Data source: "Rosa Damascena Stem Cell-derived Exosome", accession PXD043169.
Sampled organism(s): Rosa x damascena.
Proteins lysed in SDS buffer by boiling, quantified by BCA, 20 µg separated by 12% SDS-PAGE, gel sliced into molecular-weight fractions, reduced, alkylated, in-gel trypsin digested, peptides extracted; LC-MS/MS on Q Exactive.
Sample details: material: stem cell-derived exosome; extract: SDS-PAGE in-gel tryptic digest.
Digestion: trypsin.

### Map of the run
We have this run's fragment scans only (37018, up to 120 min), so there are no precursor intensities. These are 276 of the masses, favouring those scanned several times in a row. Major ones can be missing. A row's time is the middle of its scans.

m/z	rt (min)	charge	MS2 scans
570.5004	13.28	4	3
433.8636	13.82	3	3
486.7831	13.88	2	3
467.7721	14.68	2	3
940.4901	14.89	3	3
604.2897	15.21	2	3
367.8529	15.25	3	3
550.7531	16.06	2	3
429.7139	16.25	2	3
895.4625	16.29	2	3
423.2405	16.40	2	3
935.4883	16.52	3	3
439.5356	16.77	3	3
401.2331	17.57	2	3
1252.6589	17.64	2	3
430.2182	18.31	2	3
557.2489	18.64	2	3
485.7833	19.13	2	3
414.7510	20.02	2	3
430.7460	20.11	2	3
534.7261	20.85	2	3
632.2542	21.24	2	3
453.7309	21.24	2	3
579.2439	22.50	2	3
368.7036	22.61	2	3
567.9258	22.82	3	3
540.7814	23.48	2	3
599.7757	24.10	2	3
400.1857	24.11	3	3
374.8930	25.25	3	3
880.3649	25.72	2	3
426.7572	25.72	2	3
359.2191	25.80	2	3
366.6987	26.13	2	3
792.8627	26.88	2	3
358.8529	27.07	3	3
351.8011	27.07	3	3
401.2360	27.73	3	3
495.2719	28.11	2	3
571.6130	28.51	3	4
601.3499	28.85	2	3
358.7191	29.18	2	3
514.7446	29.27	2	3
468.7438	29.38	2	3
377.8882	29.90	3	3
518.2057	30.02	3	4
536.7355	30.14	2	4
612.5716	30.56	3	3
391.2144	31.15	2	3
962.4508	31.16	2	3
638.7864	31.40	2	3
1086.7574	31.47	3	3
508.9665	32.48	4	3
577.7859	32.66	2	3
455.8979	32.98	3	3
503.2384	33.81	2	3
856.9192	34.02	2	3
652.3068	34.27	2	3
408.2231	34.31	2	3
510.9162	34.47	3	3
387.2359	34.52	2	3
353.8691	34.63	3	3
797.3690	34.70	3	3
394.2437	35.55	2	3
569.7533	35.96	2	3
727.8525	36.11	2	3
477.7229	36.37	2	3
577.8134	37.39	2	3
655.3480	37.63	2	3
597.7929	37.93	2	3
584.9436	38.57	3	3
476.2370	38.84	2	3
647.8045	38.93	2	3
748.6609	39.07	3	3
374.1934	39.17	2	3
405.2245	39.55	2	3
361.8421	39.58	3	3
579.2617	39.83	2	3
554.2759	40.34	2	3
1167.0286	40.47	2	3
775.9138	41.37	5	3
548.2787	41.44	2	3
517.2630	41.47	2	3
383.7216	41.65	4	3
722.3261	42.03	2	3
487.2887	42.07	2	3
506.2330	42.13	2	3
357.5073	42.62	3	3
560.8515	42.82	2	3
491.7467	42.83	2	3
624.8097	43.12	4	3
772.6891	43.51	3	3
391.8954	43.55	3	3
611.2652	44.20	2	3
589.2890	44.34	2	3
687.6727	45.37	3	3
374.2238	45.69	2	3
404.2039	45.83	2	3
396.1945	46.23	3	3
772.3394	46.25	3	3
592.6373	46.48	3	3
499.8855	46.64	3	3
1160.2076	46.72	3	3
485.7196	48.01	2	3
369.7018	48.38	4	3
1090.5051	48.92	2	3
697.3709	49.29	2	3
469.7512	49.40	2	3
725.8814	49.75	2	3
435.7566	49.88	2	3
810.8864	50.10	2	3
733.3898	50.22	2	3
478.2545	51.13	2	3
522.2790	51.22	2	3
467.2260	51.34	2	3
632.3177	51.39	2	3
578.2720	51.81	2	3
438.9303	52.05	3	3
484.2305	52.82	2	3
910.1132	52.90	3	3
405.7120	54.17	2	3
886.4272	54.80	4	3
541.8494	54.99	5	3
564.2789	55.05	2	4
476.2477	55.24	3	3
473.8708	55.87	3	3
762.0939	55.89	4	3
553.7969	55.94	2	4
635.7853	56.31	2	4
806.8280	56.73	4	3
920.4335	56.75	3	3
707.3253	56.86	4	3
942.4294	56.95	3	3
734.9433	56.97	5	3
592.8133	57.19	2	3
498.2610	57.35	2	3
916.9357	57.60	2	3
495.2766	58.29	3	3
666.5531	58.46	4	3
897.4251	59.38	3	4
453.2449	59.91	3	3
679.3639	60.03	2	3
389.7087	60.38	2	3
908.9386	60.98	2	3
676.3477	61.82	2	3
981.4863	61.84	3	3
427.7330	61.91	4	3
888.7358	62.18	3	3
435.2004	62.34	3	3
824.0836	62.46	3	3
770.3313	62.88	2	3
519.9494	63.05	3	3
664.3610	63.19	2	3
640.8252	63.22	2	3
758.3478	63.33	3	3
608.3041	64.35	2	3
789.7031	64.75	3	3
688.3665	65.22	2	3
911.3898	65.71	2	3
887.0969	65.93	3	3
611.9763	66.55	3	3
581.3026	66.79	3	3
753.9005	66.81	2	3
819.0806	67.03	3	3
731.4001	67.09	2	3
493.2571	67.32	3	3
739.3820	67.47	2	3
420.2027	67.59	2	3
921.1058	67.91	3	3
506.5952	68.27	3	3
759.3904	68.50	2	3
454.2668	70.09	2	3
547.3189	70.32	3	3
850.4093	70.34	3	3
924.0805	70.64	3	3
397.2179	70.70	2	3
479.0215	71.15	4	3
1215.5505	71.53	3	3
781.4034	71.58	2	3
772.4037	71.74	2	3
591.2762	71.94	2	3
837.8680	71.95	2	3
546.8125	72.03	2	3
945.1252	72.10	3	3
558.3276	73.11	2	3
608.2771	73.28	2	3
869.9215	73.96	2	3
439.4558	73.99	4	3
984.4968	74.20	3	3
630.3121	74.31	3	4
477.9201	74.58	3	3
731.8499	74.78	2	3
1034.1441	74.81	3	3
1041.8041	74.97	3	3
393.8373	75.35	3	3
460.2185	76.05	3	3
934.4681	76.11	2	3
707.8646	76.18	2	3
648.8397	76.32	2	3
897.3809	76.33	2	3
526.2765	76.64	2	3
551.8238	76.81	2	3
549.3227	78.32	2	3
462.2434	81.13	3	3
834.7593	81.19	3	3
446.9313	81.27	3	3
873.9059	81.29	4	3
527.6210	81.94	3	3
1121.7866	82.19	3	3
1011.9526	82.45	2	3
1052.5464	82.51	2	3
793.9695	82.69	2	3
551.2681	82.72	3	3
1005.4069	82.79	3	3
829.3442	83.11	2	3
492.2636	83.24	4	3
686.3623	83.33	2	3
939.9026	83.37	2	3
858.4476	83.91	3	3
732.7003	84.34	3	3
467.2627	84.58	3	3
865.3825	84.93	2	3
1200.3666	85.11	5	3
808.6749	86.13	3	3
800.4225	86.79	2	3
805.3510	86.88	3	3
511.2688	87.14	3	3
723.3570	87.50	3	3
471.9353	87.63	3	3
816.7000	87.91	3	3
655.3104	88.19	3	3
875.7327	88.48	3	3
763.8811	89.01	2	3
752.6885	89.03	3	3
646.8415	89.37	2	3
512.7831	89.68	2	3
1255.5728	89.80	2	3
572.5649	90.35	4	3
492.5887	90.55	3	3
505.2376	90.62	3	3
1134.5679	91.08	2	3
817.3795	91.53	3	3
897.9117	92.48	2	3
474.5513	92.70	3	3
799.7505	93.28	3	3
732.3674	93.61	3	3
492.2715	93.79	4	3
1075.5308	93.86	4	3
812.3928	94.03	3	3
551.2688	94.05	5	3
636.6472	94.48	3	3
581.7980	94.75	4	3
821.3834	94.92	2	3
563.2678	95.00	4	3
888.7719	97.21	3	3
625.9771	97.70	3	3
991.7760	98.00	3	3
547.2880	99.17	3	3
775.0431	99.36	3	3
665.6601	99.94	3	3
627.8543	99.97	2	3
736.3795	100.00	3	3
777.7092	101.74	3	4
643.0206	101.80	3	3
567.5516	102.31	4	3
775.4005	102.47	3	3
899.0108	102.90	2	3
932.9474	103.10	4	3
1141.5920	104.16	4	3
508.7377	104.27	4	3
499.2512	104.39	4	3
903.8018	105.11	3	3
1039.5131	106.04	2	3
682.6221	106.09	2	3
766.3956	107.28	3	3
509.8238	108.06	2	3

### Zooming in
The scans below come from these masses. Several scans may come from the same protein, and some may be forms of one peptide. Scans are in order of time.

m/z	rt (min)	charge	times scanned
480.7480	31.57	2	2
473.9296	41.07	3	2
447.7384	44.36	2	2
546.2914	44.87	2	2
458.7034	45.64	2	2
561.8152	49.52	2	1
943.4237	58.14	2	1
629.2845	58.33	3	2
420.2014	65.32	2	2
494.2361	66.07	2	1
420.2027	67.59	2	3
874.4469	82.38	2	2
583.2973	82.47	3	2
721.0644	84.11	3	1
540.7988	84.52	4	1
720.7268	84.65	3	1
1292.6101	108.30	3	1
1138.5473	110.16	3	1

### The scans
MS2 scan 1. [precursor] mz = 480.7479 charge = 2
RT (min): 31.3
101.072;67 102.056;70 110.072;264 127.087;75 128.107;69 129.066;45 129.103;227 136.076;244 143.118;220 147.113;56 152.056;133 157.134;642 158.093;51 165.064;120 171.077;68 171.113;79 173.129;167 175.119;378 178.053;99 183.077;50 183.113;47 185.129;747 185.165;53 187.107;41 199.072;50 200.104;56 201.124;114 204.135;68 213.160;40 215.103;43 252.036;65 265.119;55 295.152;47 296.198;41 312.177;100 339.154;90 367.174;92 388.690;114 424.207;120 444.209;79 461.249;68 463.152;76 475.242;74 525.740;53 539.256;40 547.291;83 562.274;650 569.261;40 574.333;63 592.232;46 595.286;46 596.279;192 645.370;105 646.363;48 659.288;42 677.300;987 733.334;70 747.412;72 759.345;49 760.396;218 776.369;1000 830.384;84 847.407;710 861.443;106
Top candidate: IAVDSYHR
Assignment confidence: 99%
Source protein: Putative beta-glucosidase (RchiOBHm_Chr2g0174751, A0A2P6S6A5, Rosa chinensis)
Peak annotations:
* 776.369 = y6
* 677.300 = y5
* 185.129 = b2
* 847.407 = y7
* 562.274 = y4
* 157.134 = a2
* 175.119 = y1
* 110.072 = imm(H)
* 136.076 = imm(Y)
* 143.118 = int(AV-CO)
* 424.207 = y7 2+
* 388.690 = y6 2+
* 312.177 = y2
* 339.154 = y5 2+
* 830.384 = y7-NH3
* 171.113 = int(AV)
* 475.242 = y3
* 158.093 = y1-NH3
* 759.345 = y6-NH3
* 295.152 = y2-NH3
* 215.103 = int(VD)
* 659.288 = y5-H2O
* 187.107 = int(VD-CO)

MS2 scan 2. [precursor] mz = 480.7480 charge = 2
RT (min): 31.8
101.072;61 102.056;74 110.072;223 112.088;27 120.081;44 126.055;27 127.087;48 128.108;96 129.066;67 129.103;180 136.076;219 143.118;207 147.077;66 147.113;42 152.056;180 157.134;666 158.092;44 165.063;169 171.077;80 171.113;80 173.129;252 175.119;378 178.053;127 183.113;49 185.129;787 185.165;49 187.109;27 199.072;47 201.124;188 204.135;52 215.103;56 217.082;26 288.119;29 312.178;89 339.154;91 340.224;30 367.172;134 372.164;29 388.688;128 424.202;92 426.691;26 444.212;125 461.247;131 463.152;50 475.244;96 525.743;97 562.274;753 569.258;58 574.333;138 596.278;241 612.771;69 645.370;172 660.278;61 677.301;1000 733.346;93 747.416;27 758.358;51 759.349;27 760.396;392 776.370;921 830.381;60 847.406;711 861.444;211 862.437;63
Same precursor as scan 1. The peaks in common include scan 1's y3, y4, y5, y5 2+, y6, y6 2+, y7 and y7 2+.
Top candidate: IAVDSYHR
Assignment confidence: 99%
Source protein: Putative beta-glucosidase (RchiOBHm_Chr2g0174751, A0A2P6S6A5, Rosa chinensis)
Peak annotations:
* 677.301 = y5
* 776.370 = y6
* 185.129 = b2
* 562.274 = y4
* 847.406 = y7
* 157.134 = a2
* 175.119 = y1
* 110.072 = imm(H)
* 136.076 = imm(Y)
* 143.118 = int(AV-CO)
* 388.688 = y6 2+
* 475.244 = y3
* 424.202 = y7 2+
* 339.154 = y5 2+
* 312.178 = y2
* 171.113 = int(AV)
* 660.278 = y5-NH3
* 830.381 = y7-NH3
* 215.103 = int(VD)
* 758.358 = y6-H2O
* 158.092 = y1-NH3
* 187.109 = int(VD-CO)
* 112.088 = imm(R-NH3)
* 759.349 = y6-NH3

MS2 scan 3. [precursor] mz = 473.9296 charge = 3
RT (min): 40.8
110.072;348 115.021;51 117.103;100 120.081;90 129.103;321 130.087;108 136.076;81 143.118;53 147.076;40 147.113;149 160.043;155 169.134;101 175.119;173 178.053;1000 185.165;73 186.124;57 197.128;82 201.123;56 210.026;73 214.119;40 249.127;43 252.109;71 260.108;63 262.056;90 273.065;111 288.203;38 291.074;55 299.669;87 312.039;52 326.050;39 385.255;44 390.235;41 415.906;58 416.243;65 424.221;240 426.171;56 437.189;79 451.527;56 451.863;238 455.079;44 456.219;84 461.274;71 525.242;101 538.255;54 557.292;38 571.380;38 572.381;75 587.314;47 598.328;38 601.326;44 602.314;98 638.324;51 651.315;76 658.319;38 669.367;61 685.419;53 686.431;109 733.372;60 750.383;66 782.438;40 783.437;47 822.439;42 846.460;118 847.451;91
Top candidate: SSHNVILAHATAAK
Assignment confidence: 99%
Source protein: a variant or close relative of Putative beta-glucosidase (RchiOBHm_Chr2g0174751, A0A2P6S6A5, Rosa chinensis)
Peak annotations:
* 110.072 = imm(H)
* 129.103 = y1-H2O
* 147.113 = y1
* 130.087 = y1-NH3
* 525.242 = b5
* 299.669 = y6 2+
* 461.274 = y5
* 416.243 = y12 3+ M+1
* 669.367 = y7
* 415.906 = y12 3+
* 201.123 = y2-NH3
* 426.171 = b4
* 638.324 = b6
* 822.439 = b8
* 390.235 = y4
* 782.438 = y8
* 147.076 = a2
* 598.328 = y6
* 557.292 = b11-H2O 2+

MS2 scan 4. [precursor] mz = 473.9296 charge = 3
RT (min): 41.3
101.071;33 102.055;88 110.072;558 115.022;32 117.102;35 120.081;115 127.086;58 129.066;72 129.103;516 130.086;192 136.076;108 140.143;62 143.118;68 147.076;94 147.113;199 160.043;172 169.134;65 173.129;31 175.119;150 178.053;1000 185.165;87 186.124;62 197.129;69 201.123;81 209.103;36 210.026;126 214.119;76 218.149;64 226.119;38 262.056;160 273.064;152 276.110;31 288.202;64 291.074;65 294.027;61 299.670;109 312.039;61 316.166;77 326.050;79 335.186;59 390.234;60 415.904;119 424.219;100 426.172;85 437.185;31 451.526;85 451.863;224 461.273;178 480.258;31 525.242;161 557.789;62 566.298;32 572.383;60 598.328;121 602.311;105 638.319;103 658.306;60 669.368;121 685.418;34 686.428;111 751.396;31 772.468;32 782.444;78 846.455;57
Same precursor as scan 3. Shared peaks include that scan's y1, y4, y5, y6, y6 2+, y7, y8 and y12 3+.
Top candidate: SSHNVILAHATAAK
Assignment confidence: 99%
Source protein: a variant or close relative of Putative beta-glucosidase (RchiOBHm_Chr2g0174751, A0A2P6S6A5, Rosa chinensis)
Peak annotations:
* 110.072 = imm(H)
* 129.103 = y1-H2O
* 147.113 = y1
* 130.086 = y1-NH3
* 461.273 = y5
* 525.242 = b5
* 669.368 = y7
* 598.328 = y6
* 415.904 = y12 3+
* 299.670 = y6 2+
* 638.319 = b6
* 147.076 = a2
* 426.172 = b4
* 201.123 = y2-NH3
* 782.444 = y8
* 218.149 = y2
* 557.789 = b11-NH3 2+
* 390.234 = y4
* 335.186 = y7 2+
* 566.298 = b11 2+
* 751.396 = b7
* 480.258 = b9 2+

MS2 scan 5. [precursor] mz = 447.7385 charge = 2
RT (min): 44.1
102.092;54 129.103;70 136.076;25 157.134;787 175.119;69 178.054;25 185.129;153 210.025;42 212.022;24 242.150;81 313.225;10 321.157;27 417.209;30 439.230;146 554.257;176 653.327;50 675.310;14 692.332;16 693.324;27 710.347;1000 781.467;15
Top candidate: AIGVDTYR
Assignment confidence: 99%
Source protein: Putative beta-glucosidase (RchiOBHm_Chr2g0174751, A0A2P6S6A5, Rosa chinensis)
Peak annotations:
* 710.347 = y6
* 157.134 = a2
* 554.257 = y4
* 185.129 = b2
* 439.230 = y3
* 242.150 = b3
* 175.119 = y1
* 653.327 = y5
* 321.157 = y2-NH3
* 693.324 = y6-NH3
* 136.076 = imm(Y)
* 692.332 = y6-H2O

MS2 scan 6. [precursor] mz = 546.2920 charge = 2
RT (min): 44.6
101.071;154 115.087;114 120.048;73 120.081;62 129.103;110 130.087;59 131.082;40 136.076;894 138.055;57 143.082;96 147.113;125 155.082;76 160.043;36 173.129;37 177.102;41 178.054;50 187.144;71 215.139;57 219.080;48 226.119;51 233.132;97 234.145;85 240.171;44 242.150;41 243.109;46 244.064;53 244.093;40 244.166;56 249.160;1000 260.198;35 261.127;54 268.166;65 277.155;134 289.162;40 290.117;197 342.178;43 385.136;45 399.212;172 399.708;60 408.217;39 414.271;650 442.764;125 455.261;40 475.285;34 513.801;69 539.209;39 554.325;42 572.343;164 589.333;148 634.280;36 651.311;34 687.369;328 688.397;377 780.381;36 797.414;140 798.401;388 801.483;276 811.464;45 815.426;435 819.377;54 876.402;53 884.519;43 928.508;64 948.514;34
Top candidate: YIQDGTPGIK
Assignment confidence: 99%
Source protein: Putative beta-glucosidase (RchiOBHm_Chr2g0174751, A0A2P6S6A5, Rosa chinensis)
Peak annotations:
* 249.160 = a2
* 136.076 = imm(Y)
* 414.271 = y4
* 815.426 = y8
* 798.401 = y8-NH3
* 687.369 = y7
* 399.212 = y8-H2O 2+
* 572.343 = y6
* 101.071 = imm(Q)
* 797.414 = y8-H2O
* 277.155 = b2
* 147.113 = y1
* 129.103 = y1-H2O
* 155.082 = int(PG)
* 268.166 = int(PGI)
* 928.508 = y9
* 399.708 = y8-NH3 2+
* 130.087 = y1-NH3
* 554.325 = y6-H2O
* 242.150 = int(IQ)
* 244.093 = int(QD)
* 408.217 = y8 2+
* 260.198 = y2

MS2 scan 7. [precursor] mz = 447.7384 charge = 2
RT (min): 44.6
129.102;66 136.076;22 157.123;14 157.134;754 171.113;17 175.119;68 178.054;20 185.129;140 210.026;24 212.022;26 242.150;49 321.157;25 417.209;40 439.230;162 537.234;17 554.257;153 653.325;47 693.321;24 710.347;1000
The same precursor as scan 5. Recurring here: scan 5's b2, b3, y1, y3, y4, y5 and y6.
Top candidate: AIGVDTYR
Assignment confidence: 99%
Source protein: Putative beta-glucosidase (RchiOBHm_Chr2g0174751, A0A2P6S6A5, Rosa chinensis)
Peak annotations:
* 710.347 = y6
* 157.134 = a2
* 439.230 = y3
* 554.257 = y4
* 185.129 = b2
* 175.119 = y1
* 242.150 = b3
* 653.325 = y5
* 321.157 = y2-NH3
* 693.321 = y6-NH3
* 136.076 = imm(Y)
* 537.234 = y4-NH3
* 171.113 = int(IG)

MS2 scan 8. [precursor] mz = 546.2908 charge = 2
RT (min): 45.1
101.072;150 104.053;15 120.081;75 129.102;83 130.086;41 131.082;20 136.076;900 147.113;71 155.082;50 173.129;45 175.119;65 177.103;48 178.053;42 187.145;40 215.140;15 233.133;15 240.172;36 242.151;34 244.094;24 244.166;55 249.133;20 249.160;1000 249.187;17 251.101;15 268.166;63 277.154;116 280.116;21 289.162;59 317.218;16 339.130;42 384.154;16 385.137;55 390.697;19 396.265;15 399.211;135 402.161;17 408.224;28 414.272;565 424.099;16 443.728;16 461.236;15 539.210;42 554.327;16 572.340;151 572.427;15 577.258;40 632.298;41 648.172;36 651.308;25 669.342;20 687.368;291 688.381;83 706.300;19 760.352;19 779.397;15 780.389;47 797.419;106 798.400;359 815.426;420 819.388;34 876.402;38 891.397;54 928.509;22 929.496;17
Same precursor as scan 6. Recurring here: that scan's b2, y1, y4, y6, y7, y8 and y9.
Top candidate: YIQDGTPGIK
Assignment confidence: 99%
Source protein: Putative beta-glucosidase (RchiOBHm_Chr2g0174751, A0A2P6S6A5, Rosa chinensis)
Peak annotations:
* 249.160 = a2
* 136.076 = imm(Y)
* 414.272 = y4
* 815.426 = y8
* 798.400 = y8-NH3
* 687.368 = y7
* 572.340 = y6
* 101.072 = imm(Q)
* 399.211 = y8-H2O 2+
* 277.154 = b2
* 797.419 = y8-H2O
* 129.102 = y1-H2O
* 147.113 = y1
* 268.166 = int(PGI)
* 155.082 = int(PG)
* 130.086 = y1-NH3
* 577.258 = b5
* 242.151 = int(IQ)
* 244.094 = int(QD)
* 928.509 = y9
* 402.161 = int(QDGT)
* 554.327 = y6-H2O
* 317.218 = y3

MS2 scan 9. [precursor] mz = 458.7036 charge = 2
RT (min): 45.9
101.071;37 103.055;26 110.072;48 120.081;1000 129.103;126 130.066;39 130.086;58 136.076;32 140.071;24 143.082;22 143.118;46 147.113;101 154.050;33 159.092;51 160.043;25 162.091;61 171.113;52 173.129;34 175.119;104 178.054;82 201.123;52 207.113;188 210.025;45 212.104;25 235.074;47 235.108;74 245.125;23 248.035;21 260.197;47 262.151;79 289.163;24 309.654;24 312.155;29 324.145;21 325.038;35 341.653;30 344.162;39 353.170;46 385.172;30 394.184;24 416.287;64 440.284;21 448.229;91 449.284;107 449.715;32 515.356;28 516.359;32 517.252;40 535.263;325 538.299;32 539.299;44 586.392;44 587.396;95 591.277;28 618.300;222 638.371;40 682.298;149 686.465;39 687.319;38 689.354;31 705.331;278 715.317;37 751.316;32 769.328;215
Top candidate: FSM(ox)SWSR
Assignment confidence: 95%
Source protein: Putative beta-glucosidase (RchiOBHm_Chr2g0174751, A0A2P6S6A5, Rosa chinensis)
Peak annotations:
* 120.081 = imm(F)
* 535.263 = y4
* 705.331 = y6-CH4SO
* 618.300 = y5-CH4SO
* 769.328 = y6
* 207.113 = a2
* 682.298 = y5
* 175.119 = y1
* 448.229 = y3
* 262.151 = y2
* 235.108 = b2
* 159.092 = imm(W)
* 235.074 = int(SM(ox))
* 353.170 = y6-CH4SO 2+
* 517.252 = y4-H2O
* 751.316 = y6-H2O
* 385.172 = y6 2+
* 341.653 = y5 2+
* 309.654 = y5-CH4SO 2+
* 245.125 = y2-NH3

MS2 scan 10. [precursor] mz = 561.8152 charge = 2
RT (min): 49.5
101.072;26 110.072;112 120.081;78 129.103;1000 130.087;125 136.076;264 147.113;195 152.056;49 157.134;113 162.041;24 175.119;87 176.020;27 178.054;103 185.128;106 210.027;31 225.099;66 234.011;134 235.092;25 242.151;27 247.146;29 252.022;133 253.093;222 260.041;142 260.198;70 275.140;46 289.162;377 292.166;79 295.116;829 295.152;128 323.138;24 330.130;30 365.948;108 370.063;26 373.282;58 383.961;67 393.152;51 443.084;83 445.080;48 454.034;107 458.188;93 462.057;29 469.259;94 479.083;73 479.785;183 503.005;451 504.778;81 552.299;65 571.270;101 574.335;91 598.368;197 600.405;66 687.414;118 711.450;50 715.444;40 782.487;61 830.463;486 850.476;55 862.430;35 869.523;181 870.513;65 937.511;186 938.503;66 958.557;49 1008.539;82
Top candidate: YKDDVQLLK with an M+1 precursor
Assignment confidence: 99%
Source protein: a variant or close relative of Putative beta-glucosidase (RchiOBHm_Chr2g0174751, A0A2P6S6A5, Rosa chinensis)
Peak annotations:
* 129.103 = y1-H2O
* 830.463 = y7
* 136.076 = imm(Y)
* 147.113 = y1
* 479.785 = y8 2+
* 130.087 = y1-NH3
* 458.188 = int(DDVQ)
* 292.166 = b2
* 260.198 = y2
* 600.405 = y5
* 373.282 = y3
* 958.557 = y8
* 275.140 = b2-NH3
* 715.444 = y6
* 862.430 = b7
* 330.130 = int(DDV)
* 101.072 = imm(Q)

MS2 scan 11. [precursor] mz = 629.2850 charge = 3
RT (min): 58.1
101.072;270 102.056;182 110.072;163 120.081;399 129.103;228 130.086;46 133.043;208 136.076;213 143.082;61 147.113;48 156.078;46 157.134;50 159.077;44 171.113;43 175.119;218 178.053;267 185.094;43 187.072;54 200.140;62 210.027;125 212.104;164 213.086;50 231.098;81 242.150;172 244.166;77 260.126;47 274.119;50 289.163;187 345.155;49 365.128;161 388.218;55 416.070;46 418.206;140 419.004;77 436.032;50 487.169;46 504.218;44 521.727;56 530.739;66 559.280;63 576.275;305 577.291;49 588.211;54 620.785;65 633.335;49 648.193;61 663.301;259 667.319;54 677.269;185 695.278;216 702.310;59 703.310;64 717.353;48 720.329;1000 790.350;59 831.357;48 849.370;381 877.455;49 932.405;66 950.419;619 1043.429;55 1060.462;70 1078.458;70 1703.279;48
Top candidate: FGC(cam)ATSALQTEGSGTEGGR
Assignment confidence: 99%
Source protein: Putative beta-glucosidase (RchiOBHm_Chr2g0174751, A0A2P6S6A5, Rosa chinensis)
Peak annotations:
* 720.329 = y8
* 950.419 = y10
* 120.081 = imm(F)
* 849.370 = y9
* 576.275 = y6
* 101.072 = imm(Q)
* 663.301 = y7
* 175.119 = y1
* 695.278 = b7
* 133.043 = imm(C(cam))
* 289.163 = y3
* 677.269 = b7-H2O
* 102.056 = imm(E)
* 242.150 = int(LQ)
* 365.128 = b3
* 418.206 = y4
* 231.098 = int(TE)
* 1060.462 = y11-H2O
* 932.405 = y10-H2O
* 530.739 = y11-H2O 2+
* 790.350 = b8-H2O
* 187.072 = int(EG)
* 213.086 = int(TE-H2O)
* 831.357 = y9-H2O
* 260.126 = int(ATS)
* 159.077 = int(SA)

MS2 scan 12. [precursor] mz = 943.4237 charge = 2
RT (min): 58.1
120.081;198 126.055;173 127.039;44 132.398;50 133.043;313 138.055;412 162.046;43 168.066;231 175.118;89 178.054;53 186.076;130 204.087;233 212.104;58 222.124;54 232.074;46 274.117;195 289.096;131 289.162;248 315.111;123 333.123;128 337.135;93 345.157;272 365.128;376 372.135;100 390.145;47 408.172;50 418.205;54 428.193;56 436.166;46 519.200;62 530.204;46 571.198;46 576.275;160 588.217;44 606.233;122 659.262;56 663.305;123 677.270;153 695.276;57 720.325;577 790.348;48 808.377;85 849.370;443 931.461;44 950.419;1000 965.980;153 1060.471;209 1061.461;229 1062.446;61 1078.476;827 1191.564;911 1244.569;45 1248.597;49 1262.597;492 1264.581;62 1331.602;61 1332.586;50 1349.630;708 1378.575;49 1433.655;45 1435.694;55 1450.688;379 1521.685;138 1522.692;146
Same neutral mass as scan 11, in a different charge state and at about the same time. Shared peaks include scan 11's y1, y3, y4, y6, y7, y8, y9 and y10.
Top candidate: FGC(cam)ATSALQTEGSGTEGGR
Assignment confidence: 99%
Source protein: Putative beta-glucosidase (RchiOBHm_Chr2g0174751, A0A2P6S6A5, Rosa chinensis)
Peak annotations:
* 950.419 = y10
* 1191.564 = y12
* 1078.476 = y11
* 1349.630 = y14
* 720.325 = y8
* 1262.597 = y13
* 849.370 = y9
* 1450.688 = y15
* 365.128 = b3
* 133.043 = imm(C(cam))
* 289.162 = y3
* 1061.461 = y11-NH3
* 1060.471 = y11-H2O
* 120.081 = imm(F)
* 576.275 = y6
* 677.270 = b7-H2O
* 289.096 = int(GC(cam)A)
* 333.123 = int(C(cam)AT)
* 663.305 = y7
* 315.111 = int(C(cam)AT-H2O)
* 606.233 = b6-H2O
* 337.135 = a3
* 175.118 = y1
* 519.200 = b5-H2O
* 695.276 = b7
* 418.205 = y4
* 408.172 = a4
* 790.348 = b8-H2O
* 390.145 = int(GC(cam)AT)
* 436.166 = b4
* 232.074 = int(C(cam)A)
* 1433.655 = y15-NH3

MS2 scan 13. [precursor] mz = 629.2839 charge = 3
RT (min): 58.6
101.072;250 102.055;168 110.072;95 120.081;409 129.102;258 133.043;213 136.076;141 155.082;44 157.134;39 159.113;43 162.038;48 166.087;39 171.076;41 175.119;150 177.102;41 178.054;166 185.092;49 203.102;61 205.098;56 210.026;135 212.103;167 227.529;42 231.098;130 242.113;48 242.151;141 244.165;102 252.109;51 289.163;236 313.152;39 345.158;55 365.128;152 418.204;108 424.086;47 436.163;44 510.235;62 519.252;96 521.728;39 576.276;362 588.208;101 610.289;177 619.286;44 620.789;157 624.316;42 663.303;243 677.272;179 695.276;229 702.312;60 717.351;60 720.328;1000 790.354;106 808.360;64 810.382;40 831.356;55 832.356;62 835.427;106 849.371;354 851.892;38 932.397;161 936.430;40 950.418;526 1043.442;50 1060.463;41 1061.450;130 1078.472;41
The same neutral mass as scan 12, in a different charge state and at about the same time. The peaks in common include scan 12's y3, y4, y6, y7, y8, y9, y10 and y11.
Top candidate: FGC(cam)ATSALQTEGSGTEGGR
Assignment confidence: 99%
Source protein: Putative beta-glucosidase (RchiOBHm_Chr2g0174751, A0A2P6S6A5, Rosa chinensis)
Peak annotations:
* 720.328 = y8
* 950.418 = y10
* 120.081 = imm(F)
* 576.276 = y6
* 849.371 = y9
* 101.072 = imm(Q)
* 663.303 = y7
* 289.163 = y3
* 695.276 = b7
* 133.043 = imm(C(cam))
* 677.272 = b7-H2O
* 102.055 = imm(E)
* 932.397 = y10-H2O
* 365.128 = b3
* 175.119 = y1
* 242.151 = int(LQ)
* 231.098 = int(TE)
* 1061.450 = y11-NH3
* 418.204 = y4
* 790.354 = b8-H2O
* 519.252 = y5
* 808.360 = b8
* 832.356 = y9-NH3
* 203.102 = int(TE-CO)
* 702.312 = y8-H2O
* 205.098 = b2
* 831.356 = y9-H2O
* 436.163 = b4
* 1078.472 = y11
* 1060.463 = y11-H2O
* 177.102 = a2
* 936.430 = b9

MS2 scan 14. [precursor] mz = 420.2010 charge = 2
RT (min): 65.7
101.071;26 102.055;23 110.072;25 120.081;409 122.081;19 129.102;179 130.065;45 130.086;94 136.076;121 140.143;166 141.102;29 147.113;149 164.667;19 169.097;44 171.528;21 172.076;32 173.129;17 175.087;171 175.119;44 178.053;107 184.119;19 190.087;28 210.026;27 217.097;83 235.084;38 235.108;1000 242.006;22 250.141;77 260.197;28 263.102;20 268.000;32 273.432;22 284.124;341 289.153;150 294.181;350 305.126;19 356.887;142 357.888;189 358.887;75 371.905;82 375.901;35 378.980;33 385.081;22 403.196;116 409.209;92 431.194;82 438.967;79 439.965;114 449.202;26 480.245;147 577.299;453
Top candidate: DFPADFK
Assignment confidence: 98%
Source protein: Putative beta-glucosidase (RchiOBHm_Chr2g0174751, A0A2P6S6A5, Rosa chinensis)
Peak annotations:
* 235.108 = a2
* 577.299 = y5
* 120.081 = imm(F)
* 294.181 = y2
* 284.124 = int(PAD)
* 129.102 = y1-H2O
* 289.153 = y5 2+
* 147.113 = y1
* 480.245 = y4
* 403.196 = a4
* 130.086 = y1-NH3
* 409.209 = y3
* 431.194 = b4
* 169.097 = int(PA)
* 141.102 = int(PA-CO)
* 263.102 = b2

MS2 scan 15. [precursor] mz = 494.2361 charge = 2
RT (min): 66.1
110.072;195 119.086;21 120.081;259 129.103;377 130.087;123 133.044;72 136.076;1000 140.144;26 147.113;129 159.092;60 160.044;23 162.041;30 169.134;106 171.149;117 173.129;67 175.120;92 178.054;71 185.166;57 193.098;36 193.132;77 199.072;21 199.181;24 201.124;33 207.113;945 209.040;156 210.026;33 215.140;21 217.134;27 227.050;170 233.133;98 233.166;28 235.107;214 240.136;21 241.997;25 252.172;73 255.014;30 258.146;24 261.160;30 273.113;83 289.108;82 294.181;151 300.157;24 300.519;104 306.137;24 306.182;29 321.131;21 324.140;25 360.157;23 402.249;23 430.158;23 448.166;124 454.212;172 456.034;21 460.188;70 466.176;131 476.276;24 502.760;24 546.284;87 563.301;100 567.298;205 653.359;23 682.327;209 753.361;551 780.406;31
Top candidate: AYADLC(cam)FK
Assignment confidence: 99%
Source protein: Putative beta-glucosidase (RchiOBHm_Chr2g0174751, A0A2P6S6A5, Rosa chinensis)
Peak annotations:
* 136.076 = imm(Y)
* 207.113 = a2
* 753.361 = y6
* 129.103 = y1-H2O
* 120.081 = imm(F)
* 235.107 = b2
* 682.327 = y5
* 567.298 = y4
* 454.212 = y3
* 294.181 = y2
* 147.113 = y1
* 130.087 = y1-NH3
* 133.044 = imm(C(cam))
* 460.188 = int(ADLC(cam))
* 300.157 = int(ADL)

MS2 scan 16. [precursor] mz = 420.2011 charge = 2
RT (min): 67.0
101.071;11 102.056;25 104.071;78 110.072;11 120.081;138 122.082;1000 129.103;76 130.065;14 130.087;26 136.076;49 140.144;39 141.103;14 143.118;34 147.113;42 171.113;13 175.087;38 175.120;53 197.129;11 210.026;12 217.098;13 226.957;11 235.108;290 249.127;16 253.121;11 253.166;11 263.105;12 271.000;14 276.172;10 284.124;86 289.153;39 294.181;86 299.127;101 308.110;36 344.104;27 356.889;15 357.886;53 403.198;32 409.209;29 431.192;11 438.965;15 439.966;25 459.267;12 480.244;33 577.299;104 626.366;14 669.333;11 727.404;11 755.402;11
Same precursor as scan 14. Shared peaks include that scan's b2, b4, y1, y2, y3, y4, y5 and y5 2+.
Top candidate: DFPADFK
Assignment confidence: 98%
Source protein: Putative beta-glucosidase (RchiOBHm_Chr2g0174751, A0A2P6S6A5, Rosa chinensis)
Peak annotations:
* 235.108 = a2
* 120.081 = imm(F)
* 577.299 = y5
* 284.124 = int(PAD)
* 294.181 = y2
* 129.103 = y1-H2O
* 147.113 = y1
* 289.153 = y5 2+
* 480.244 = y4
* 403.198 = a4
* 409.209 = y3
* 130.087 = y1-NH3
* 263.105 = b2
* 431.192 = b4
* 276.172 = y2-H2O

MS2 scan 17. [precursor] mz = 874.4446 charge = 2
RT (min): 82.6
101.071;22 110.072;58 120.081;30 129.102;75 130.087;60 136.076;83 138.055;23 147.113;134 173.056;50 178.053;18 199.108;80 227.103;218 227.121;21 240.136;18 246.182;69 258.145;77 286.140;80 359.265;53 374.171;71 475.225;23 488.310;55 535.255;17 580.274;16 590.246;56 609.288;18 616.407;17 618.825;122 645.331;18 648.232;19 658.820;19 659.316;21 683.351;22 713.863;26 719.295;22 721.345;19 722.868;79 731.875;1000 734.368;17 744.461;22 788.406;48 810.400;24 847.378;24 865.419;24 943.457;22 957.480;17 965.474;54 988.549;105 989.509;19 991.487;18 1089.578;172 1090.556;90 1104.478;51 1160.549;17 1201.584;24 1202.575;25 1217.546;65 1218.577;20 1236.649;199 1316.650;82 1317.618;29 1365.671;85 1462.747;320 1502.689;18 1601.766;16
Top candidate: DGLPEFTDEQKELVK
Assignment confidence: 99%
Source protein: Putative beta-glucosidase (RchiOBHm_Chr2g0174751, A0A2P6S6A5, Rosa chinensis)
Peak annotations:
* 731.875 = y12 2+
* 1462.747 = y12
* 227.103 = int(PE)
* 1236.649 = y10
* 1089.578 = y9
* 147.113 = y1
* 618.825 = y10 2+
* 1365.671 = y11
* 199.108 = int(PE-CO)
* 286.140 = b3
* 722.868 = y12-H2O 2+
* 258.145 = a3
* 129.102 = y1-H2O
* 374.171 = int(PEF)
* 246.182 = y2
* 130.087 = y1-NH3
* 590.246 = int(PEFTD)
* 488.310 = y4
* 359.265 = y3
* 173.056 = b2
* 788.406 = y13 2+
* 120.081 = imm(F)
* 101.071 = imm(Q)
* 683.351 = y11 2+
* 744.461 = y6
* 1502.689 = b13
* 616.407 = y5
* 1601.766 = b14

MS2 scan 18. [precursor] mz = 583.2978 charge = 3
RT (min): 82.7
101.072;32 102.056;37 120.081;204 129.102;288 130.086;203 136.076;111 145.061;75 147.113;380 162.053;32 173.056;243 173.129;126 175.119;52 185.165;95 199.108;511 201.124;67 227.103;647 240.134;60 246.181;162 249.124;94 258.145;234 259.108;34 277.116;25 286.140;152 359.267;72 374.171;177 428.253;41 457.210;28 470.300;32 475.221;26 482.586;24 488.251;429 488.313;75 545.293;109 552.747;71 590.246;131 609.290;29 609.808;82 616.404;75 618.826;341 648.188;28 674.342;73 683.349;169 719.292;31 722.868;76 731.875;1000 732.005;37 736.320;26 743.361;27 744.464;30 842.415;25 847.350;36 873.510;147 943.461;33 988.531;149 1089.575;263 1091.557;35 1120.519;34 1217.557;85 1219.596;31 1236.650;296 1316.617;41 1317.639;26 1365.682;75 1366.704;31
The same neutral mass as scan 17, in a different charge state and at about the same time. Recurring here: scan 17's y5, y6, y9, y10, y10 2+, y11, y11 2+ and y12 2+.
Top candidate: DGLPEFTDEQKELVK
Assignment confidence: 99%
Source protein: Putative beta-glucosidase (RchiOBHm_Chr2g0174751, A0A2P6S6A5, Rosa chinensis)
Peak annotations:
* 731.875 = y12 2+
* 227.103 = int(PE)
* 199.108 = int(PE-CO)
* 488.251 = y12 3+
* 147.113 = y1
* 618.826 = y10 2+
* 1236.650 = y10
* 129.102 = y1-H2O
* 1089.575 = y9
* 173.056 = b2
* 258.145 = a3
* 120.081 = imm(F)
* 130.086 = y1-NH3
* 374.171 = int(PEF)
* 683.349 = y11 2+
* 246.181 = y2
* 286.140 = b3
* 988.531 = y8
* 873.510 = y7
* 590.246 = int(PEFTD)
* 545.293 = y9 2+
* 249.124 = int(FT)
* 722.868 = y12-H2O 2+
* 488.313 = y4
* 145.061 = a2
* 1365.682 = y11
* 616.404 = y5
* 674.342 = y11-H2O 2+
* 359.267 = y3
* 428.253 = y7-H2O 2+
* 102.056 = imm(E)
* 259.108 = int(EF-H2O)
* 470.300 = y4-H2O
* 101.072 = imm(Q)
* 719.292 = int(PEFTDE)
* 744.464 = y6
* 475.221 = int(PEFT)
* 277.116 = int(EF)

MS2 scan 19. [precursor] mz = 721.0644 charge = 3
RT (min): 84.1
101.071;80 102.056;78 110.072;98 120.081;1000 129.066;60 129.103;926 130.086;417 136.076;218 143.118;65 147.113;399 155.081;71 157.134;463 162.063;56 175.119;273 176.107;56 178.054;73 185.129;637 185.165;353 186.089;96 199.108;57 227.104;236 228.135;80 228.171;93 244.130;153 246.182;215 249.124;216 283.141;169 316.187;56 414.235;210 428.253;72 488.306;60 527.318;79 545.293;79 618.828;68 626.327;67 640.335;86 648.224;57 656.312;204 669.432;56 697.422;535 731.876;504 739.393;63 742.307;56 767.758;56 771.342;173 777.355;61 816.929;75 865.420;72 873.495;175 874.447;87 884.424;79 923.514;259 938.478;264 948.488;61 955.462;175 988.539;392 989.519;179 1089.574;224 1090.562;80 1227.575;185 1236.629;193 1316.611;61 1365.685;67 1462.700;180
Top candidate: ALVKDGLPEFTDEQKELVK with an M+2 precursor
Assignment confidence: 99%
Source protein: Putative beta-glucosidase (RchiOBHm_Chr2g0174751, A0A2P6S6A5, Rosa chinensis)
Peak annotations:
* 120.081 = imm(F)
* 129.103 = y1-H2O
* 185.129 = b2
* 697.422 = b7
* 731.876 = y12 2+
* 157.134 = a2
* 130.086 = y1-NH3
* 147.113 = y1
* 988.539 = y8
* 938.478 = y16 2+
* 923.514 = b9
* 227.104 = int(PE)
* 1089.574 = y9
* 249.124 = int(FT)
* 246.182 = y2
* 414.235 = int(KDGL)
* 1236.629 = y10
* 873.495 = y7
* 244.130 = int(KD)
* 228.171 = y2-H2O
* 874.447 = y15 2+
* 101.071 = imm(Q)
* 545.293 = y9 2+
* 527.318 = b5
* 102.056 = imm(E)
* 816.929 = y14 2+
* 865.420 = y15-H2O 2+
* 428.253 = y7-H2O 2+
* 618.828 = y10 2+
* 1365.685 = y11
* 948.488 = b17-H2O 2+
* 488.306 = y4
* 199.108 = int(PE-CO)
* 669.432 = a7

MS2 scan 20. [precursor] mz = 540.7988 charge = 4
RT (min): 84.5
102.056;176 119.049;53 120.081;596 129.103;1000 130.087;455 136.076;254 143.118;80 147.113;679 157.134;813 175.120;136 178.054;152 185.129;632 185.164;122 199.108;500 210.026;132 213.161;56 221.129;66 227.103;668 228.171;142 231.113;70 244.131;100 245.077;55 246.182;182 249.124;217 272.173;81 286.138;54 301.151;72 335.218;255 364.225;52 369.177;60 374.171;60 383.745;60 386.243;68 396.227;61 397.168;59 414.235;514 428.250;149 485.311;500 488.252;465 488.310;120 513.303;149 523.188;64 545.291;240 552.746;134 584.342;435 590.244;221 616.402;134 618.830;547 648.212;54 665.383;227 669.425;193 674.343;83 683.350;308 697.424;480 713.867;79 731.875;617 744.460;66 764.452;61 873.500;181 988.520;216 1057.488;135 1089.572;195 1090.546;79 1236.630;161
Top candidate: ALVKDGLPEFTDEQKELVK with an M+1 precursor
Assignment confidence: 99%
Source protein: Putative beta-glucosidase (RchiOBHm_Chr2g0174751, A0A2P6S6A5, Rosa chinensis)
Peak annotations:
* 129.103 = y1-H2O
* 157.134 = a2
* 147.113 = y1
* 227.103 = int(PE)
* 185.129 = b2
* 731.875 = y12 2+
* 120.081 = imm(F)
* 618.830 = y10 2+
* 414.235 = int(KDGL)
* 199.108 = int(PE-CO)
* 697.424 = b7
* 488.252 = y12 3+
* 130.087 = y1-NH3
* 584.342 = b6
* 683.350 = y11 2+
* 545.291 = y9 2+
* 590.244 = int(PEFTD)
* 249.124 = int(FT)
* 988.520 = y8
* 1089.572 = y9
* 669.425 = a7
* 246.182 = y2
* 873.500 = y7
* 102.056 = imm(E)
* 1236.630 = y10
* 428.250 = y7-H2O 2+
* 228.171 = y2-H2O
* 616.402 = y5
* 185.164 = int(LV-CO)
* 488.310 = y4
* 244.131 = int(KD)
* 674.343 = y11-H2O 2+
* 301.151 = int(KDG)
* 231.113 = int(FT-H2O)
* 221.129 = int(FT-CO)
* 744.460 = y6
* 374.171 = int(PEF)
* 213.161 = int(LV)
* 245.077 = int(DE)
* 286.138 = int(DGL)
* 364.225 = y6-NH3 2+

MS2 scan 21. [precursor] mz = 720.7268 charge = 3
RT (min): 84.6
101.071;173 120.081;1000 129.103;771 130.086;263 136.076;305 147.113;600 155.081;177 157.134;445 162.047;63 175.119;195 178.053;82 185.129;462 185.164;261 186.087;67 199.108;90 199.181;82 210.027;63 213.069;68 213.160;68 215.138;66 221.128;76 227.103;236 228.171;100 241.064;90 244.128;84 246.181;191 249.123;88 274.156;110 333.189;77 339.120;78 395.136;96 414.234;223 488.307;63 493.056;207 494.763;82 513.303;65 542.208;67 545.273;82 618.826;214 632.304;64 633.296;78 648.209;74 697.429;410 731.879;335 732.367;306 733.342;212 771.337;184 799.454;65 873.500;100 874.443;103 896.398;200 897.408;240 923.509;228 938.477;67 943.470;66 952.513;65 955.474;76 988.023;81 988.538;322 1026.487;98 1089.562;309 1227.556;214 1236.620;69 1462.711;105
Top candidate: ALVKDGLPEFTDEQKELVK with an M+1 precursor
Assignment confidence: 99%
Source protein: Putative beta-glucosidase (RchiOBHm_Chr2g0174751, A0A2P6S6A5, Rosa chinensis)
Peak annotations:
* 120.081 = imm(F)
* 129.103 = y1-H2O
* 147.113 = y1
* 185.129 = b2
* 157.134 = a2
* 697.429 = b7
* 731.879 = y12 2+
* 988.538 = y8
* 1089.562 = y9
* 130.086 = y1-NH3
* 185.164 = int(LV-CO)
* 227.103 = int(PE)
* 923.509 = b9
* 414.234 = int(KDGL)
* 618.826 = y10 2+
* 246.181 = y2
* 101.071 = imm(Q)
* 874.443 = y15 2+
* 873.500 = y7
* 228.171 = y2-H2O
* 199.108 = int(PE-CO)
* 249.123 = int(FT)
* 244.128 = int(KD)
* 494.763 = y8 2+
* 988.023 = y17 2+
* 221.128 = int(FT-CO)
* 213.160 = int(LV)
* 938.477 = y16 2+
* 488.307 = y4

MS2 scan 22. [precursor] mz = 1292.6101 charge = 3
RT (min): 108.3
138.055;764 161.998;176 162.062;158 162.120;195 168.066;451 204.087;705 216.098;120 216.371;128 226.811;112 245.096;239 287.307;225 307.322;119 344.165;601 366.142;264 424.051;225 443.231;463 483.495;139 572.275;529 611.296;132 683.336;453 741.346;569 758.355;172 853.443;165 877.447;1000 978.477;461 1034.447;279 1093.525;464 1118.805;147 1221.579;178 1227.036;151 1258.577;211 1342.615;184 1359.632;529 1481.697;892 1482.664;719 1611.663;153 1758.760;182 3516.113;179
Top candidate: NTYQPTQGGEIGIPM(ox)VVEWFEPYQDTPQDTFAAK with an M+2 precursor
Assignment confidence: 35%
Lower-ranked matches: NTYQPTQGGEIGIP(ox)MVVEWFEPYQDTPQDTFAAK with an M+2 precursor, probability 10%; NTYQP(ox)TQGGEIGIPMVVEWFEPYQDTPQDTFAAK with an M+2 precursor, probability 10%; other, probability 45%
Source protein: a variant or close relative of Putative beta-glucosidase (RchiOBHm_Chr2g0174751, A0A2P6S6A5, Rosa chinensis), if the peptide is right
Peak annotations under the best match:
* 877.447 = y8
* 1481.697 = y13
* 344.165 = int(PM(ox)V)
* 741.346 = y13 2+
* 1359.632 = b13
* 572.275 = int(PM(ox)VVE)
* 1093.525 = y10
* 443.231 = int(PM(ox)VV)
* 978.477 = y9
* 1342.615 = b13-NH3
* 1221.579 = y11
* 758.355 = int(PM(ox)VVEW)
* 611.296 = y11 2+
* 216.098 = b2

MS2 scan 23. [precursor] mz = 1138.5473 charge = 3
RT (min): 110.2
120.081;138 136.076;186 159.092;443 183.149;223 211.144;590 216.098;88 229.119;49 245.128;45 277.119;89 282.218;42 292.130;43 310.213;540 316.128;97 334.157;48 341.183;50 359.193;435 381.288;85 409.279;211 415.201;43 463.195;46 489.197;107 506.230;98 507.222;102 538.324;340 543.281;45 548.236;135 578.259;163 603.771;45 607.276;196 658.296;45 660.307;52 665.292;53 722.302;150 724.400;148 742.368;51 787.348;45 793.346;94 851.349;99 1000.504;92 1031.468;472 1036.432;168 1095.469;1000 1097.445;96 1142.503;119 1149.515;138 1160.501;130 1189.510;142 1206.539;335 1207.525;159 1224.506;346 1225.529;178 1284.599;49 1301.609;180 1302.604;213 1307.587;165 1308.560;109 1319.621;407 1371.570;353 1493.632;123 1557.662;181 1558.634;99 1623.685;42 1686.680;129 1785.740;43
Top candidate: NTYQASQGGEIGIPLVVEWFEPFEDTM(ox)PDK
Assignment confidence: 90%
Source protein: Putative beta-glucosidase (RchiOBHm_Chr2g0174751, A0A2P6S6A5, Rosa chinensis)
Peak annotations:
* 1095.469 = y9
* 211.144 = int(IP)
* 310.213 = int(PLV)
* 1031.468 = y9-CH4SO
* 159.092 = imm(W)
* 359.193 = y3
* 1319.621 = b13
* 1371.570 = y11
* 1224.506 = y10
* 538.324 = int(PLVVE)
* 1206.539 = b12
* 183.149 = int(IP-CO)
* 1302.604 = b13-NH3
* 409.279 = int(PLVV)
* 607.276 = y5
* 136.076 = imm(Y)
* 1557.662 = y12
* 1301.609 = b13-H2O
* 1036.432 = b10
* 1307.587 = y11-CH4SO
* 578.259 = b5
* 722.302 = y6
* 724.400 = int(PLVVEW)
* 1189.510 = b12-NH3
* 1149.515 = b11
* 120.081 = imm(F)
* 548.236 = y9 2+
* 1686.680 = y13
* 489.197 = y4-NH3
* 507.222 = b4
* 851.349 = y7
* 506.230 = y4
* 316.128 = int(EW)
* 793.346 = b7
* 277.119 = int(FE)
* 216.098 = b2
* 665.292 = b6
* 341.183 = y3-H2O
* 229.119 = int(VE)
* 334.157 = int(WF)
* 463.195 = int(EWF)
* 245.128 = int(PF)
* 543.281 = y5-CH4SO
* 787.348 = y7-CH4SO
* 292.130 = int(YQ)
* 415.201 = int(VEW)

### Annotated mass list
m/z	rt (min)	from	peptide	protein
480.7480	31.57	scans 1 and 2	IAVDSYHR	Putative beta-glucosidase (A0A2P6S6A5)
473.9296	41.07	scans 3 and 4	SSHNVILAHATAAK	a variant or close relative of Putative beta-glucosidase (A0A2P6S6A5)
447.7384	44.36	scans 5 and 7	AIGVDTYR	Putative beta-glucosidase (A0A2P6S6A5)
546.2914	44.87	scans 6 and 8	YIQDGTPGIK	Putative beta-glucosidase (A0A2P6S6A5)
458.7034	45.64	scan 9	FSM(ox)SWSR	Putative beta-glucosidase (A0A2P6S6A5)
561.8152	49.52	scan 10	YKDDVQLLK with an M+1 precursor	a variant or close relative of Putative beta-glucosidase (A0A2P6S6A5)
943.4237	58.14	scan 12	FGC(cam)ATSALQTEGSGTEGGR	Putative beta-glucosidase (A0A2P6S6A5)
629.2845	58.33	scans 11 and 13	FGC(cam)ATSALQTEGSGTEGGR	Putative beta-glucosidase (A0A2P6S6A5)
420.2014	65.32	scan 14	DFPADFK	Putative beta-glucosidase (A0A2P6S6A5)
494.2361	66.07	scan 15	AYADLC(cam)FK	Putative beta-glucosidase (A0A2P6S6A5)
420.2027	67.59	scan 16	DFPADFK	Putative beta-glucosidase (A0A2P6S6A5)
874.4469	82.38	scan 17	DGLPEFTDEQKELVK	Putative beta-glucosidase (A0A2P6S6A5)
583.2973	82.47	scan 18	DGLPEFTDEQKELVK	Putative beta-glucosidase (A0A2P6S6A5)
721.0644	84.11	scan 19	ALVKDGLPEFTDEQKELVK with an M+2 precursor	Putative beta-glucosidase (A0A2P6S6A5)
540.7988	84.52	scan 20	ALVKDGLPEFTDEQKELVK with an M+1 precursor	Putative beta-glucosidase (A0A2P6S6A5)
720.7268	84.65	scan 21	ALVKDGLPEFTDEQKELVK with an M+1 precursor	Putative beta-glucosidase (A0A2P6S6A5)
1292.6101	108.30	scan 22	NTYQPTQGGEIGIPM(ox)VVEWFEPYQDTPQDTFAAK with an M+2 precursor (only a guess)	a variant or close relative of Putative beta-glucosidase (A0A2P6S6A5), if the peptide is right
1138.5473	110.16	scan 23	NTYQASQGGEIGIPLVVEWFEPFEDTM(ox)PDK	Putative beta-glucosidase (A0A2P6S6A5)

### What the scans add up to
- Scans 1, 2, 3, 4, 5, 6, 7, 8, 9, 10, 11, 12, 13, 14, 15, 16, 17, 18, 19, 20, 21 and 23: 12 peptides of Putative beta-glucosidase (RchiOBHm_Chr2g0174751, A0A2P6S6A5, Rosa chinensis) or of its close relatives. Scan 22 may belong here too.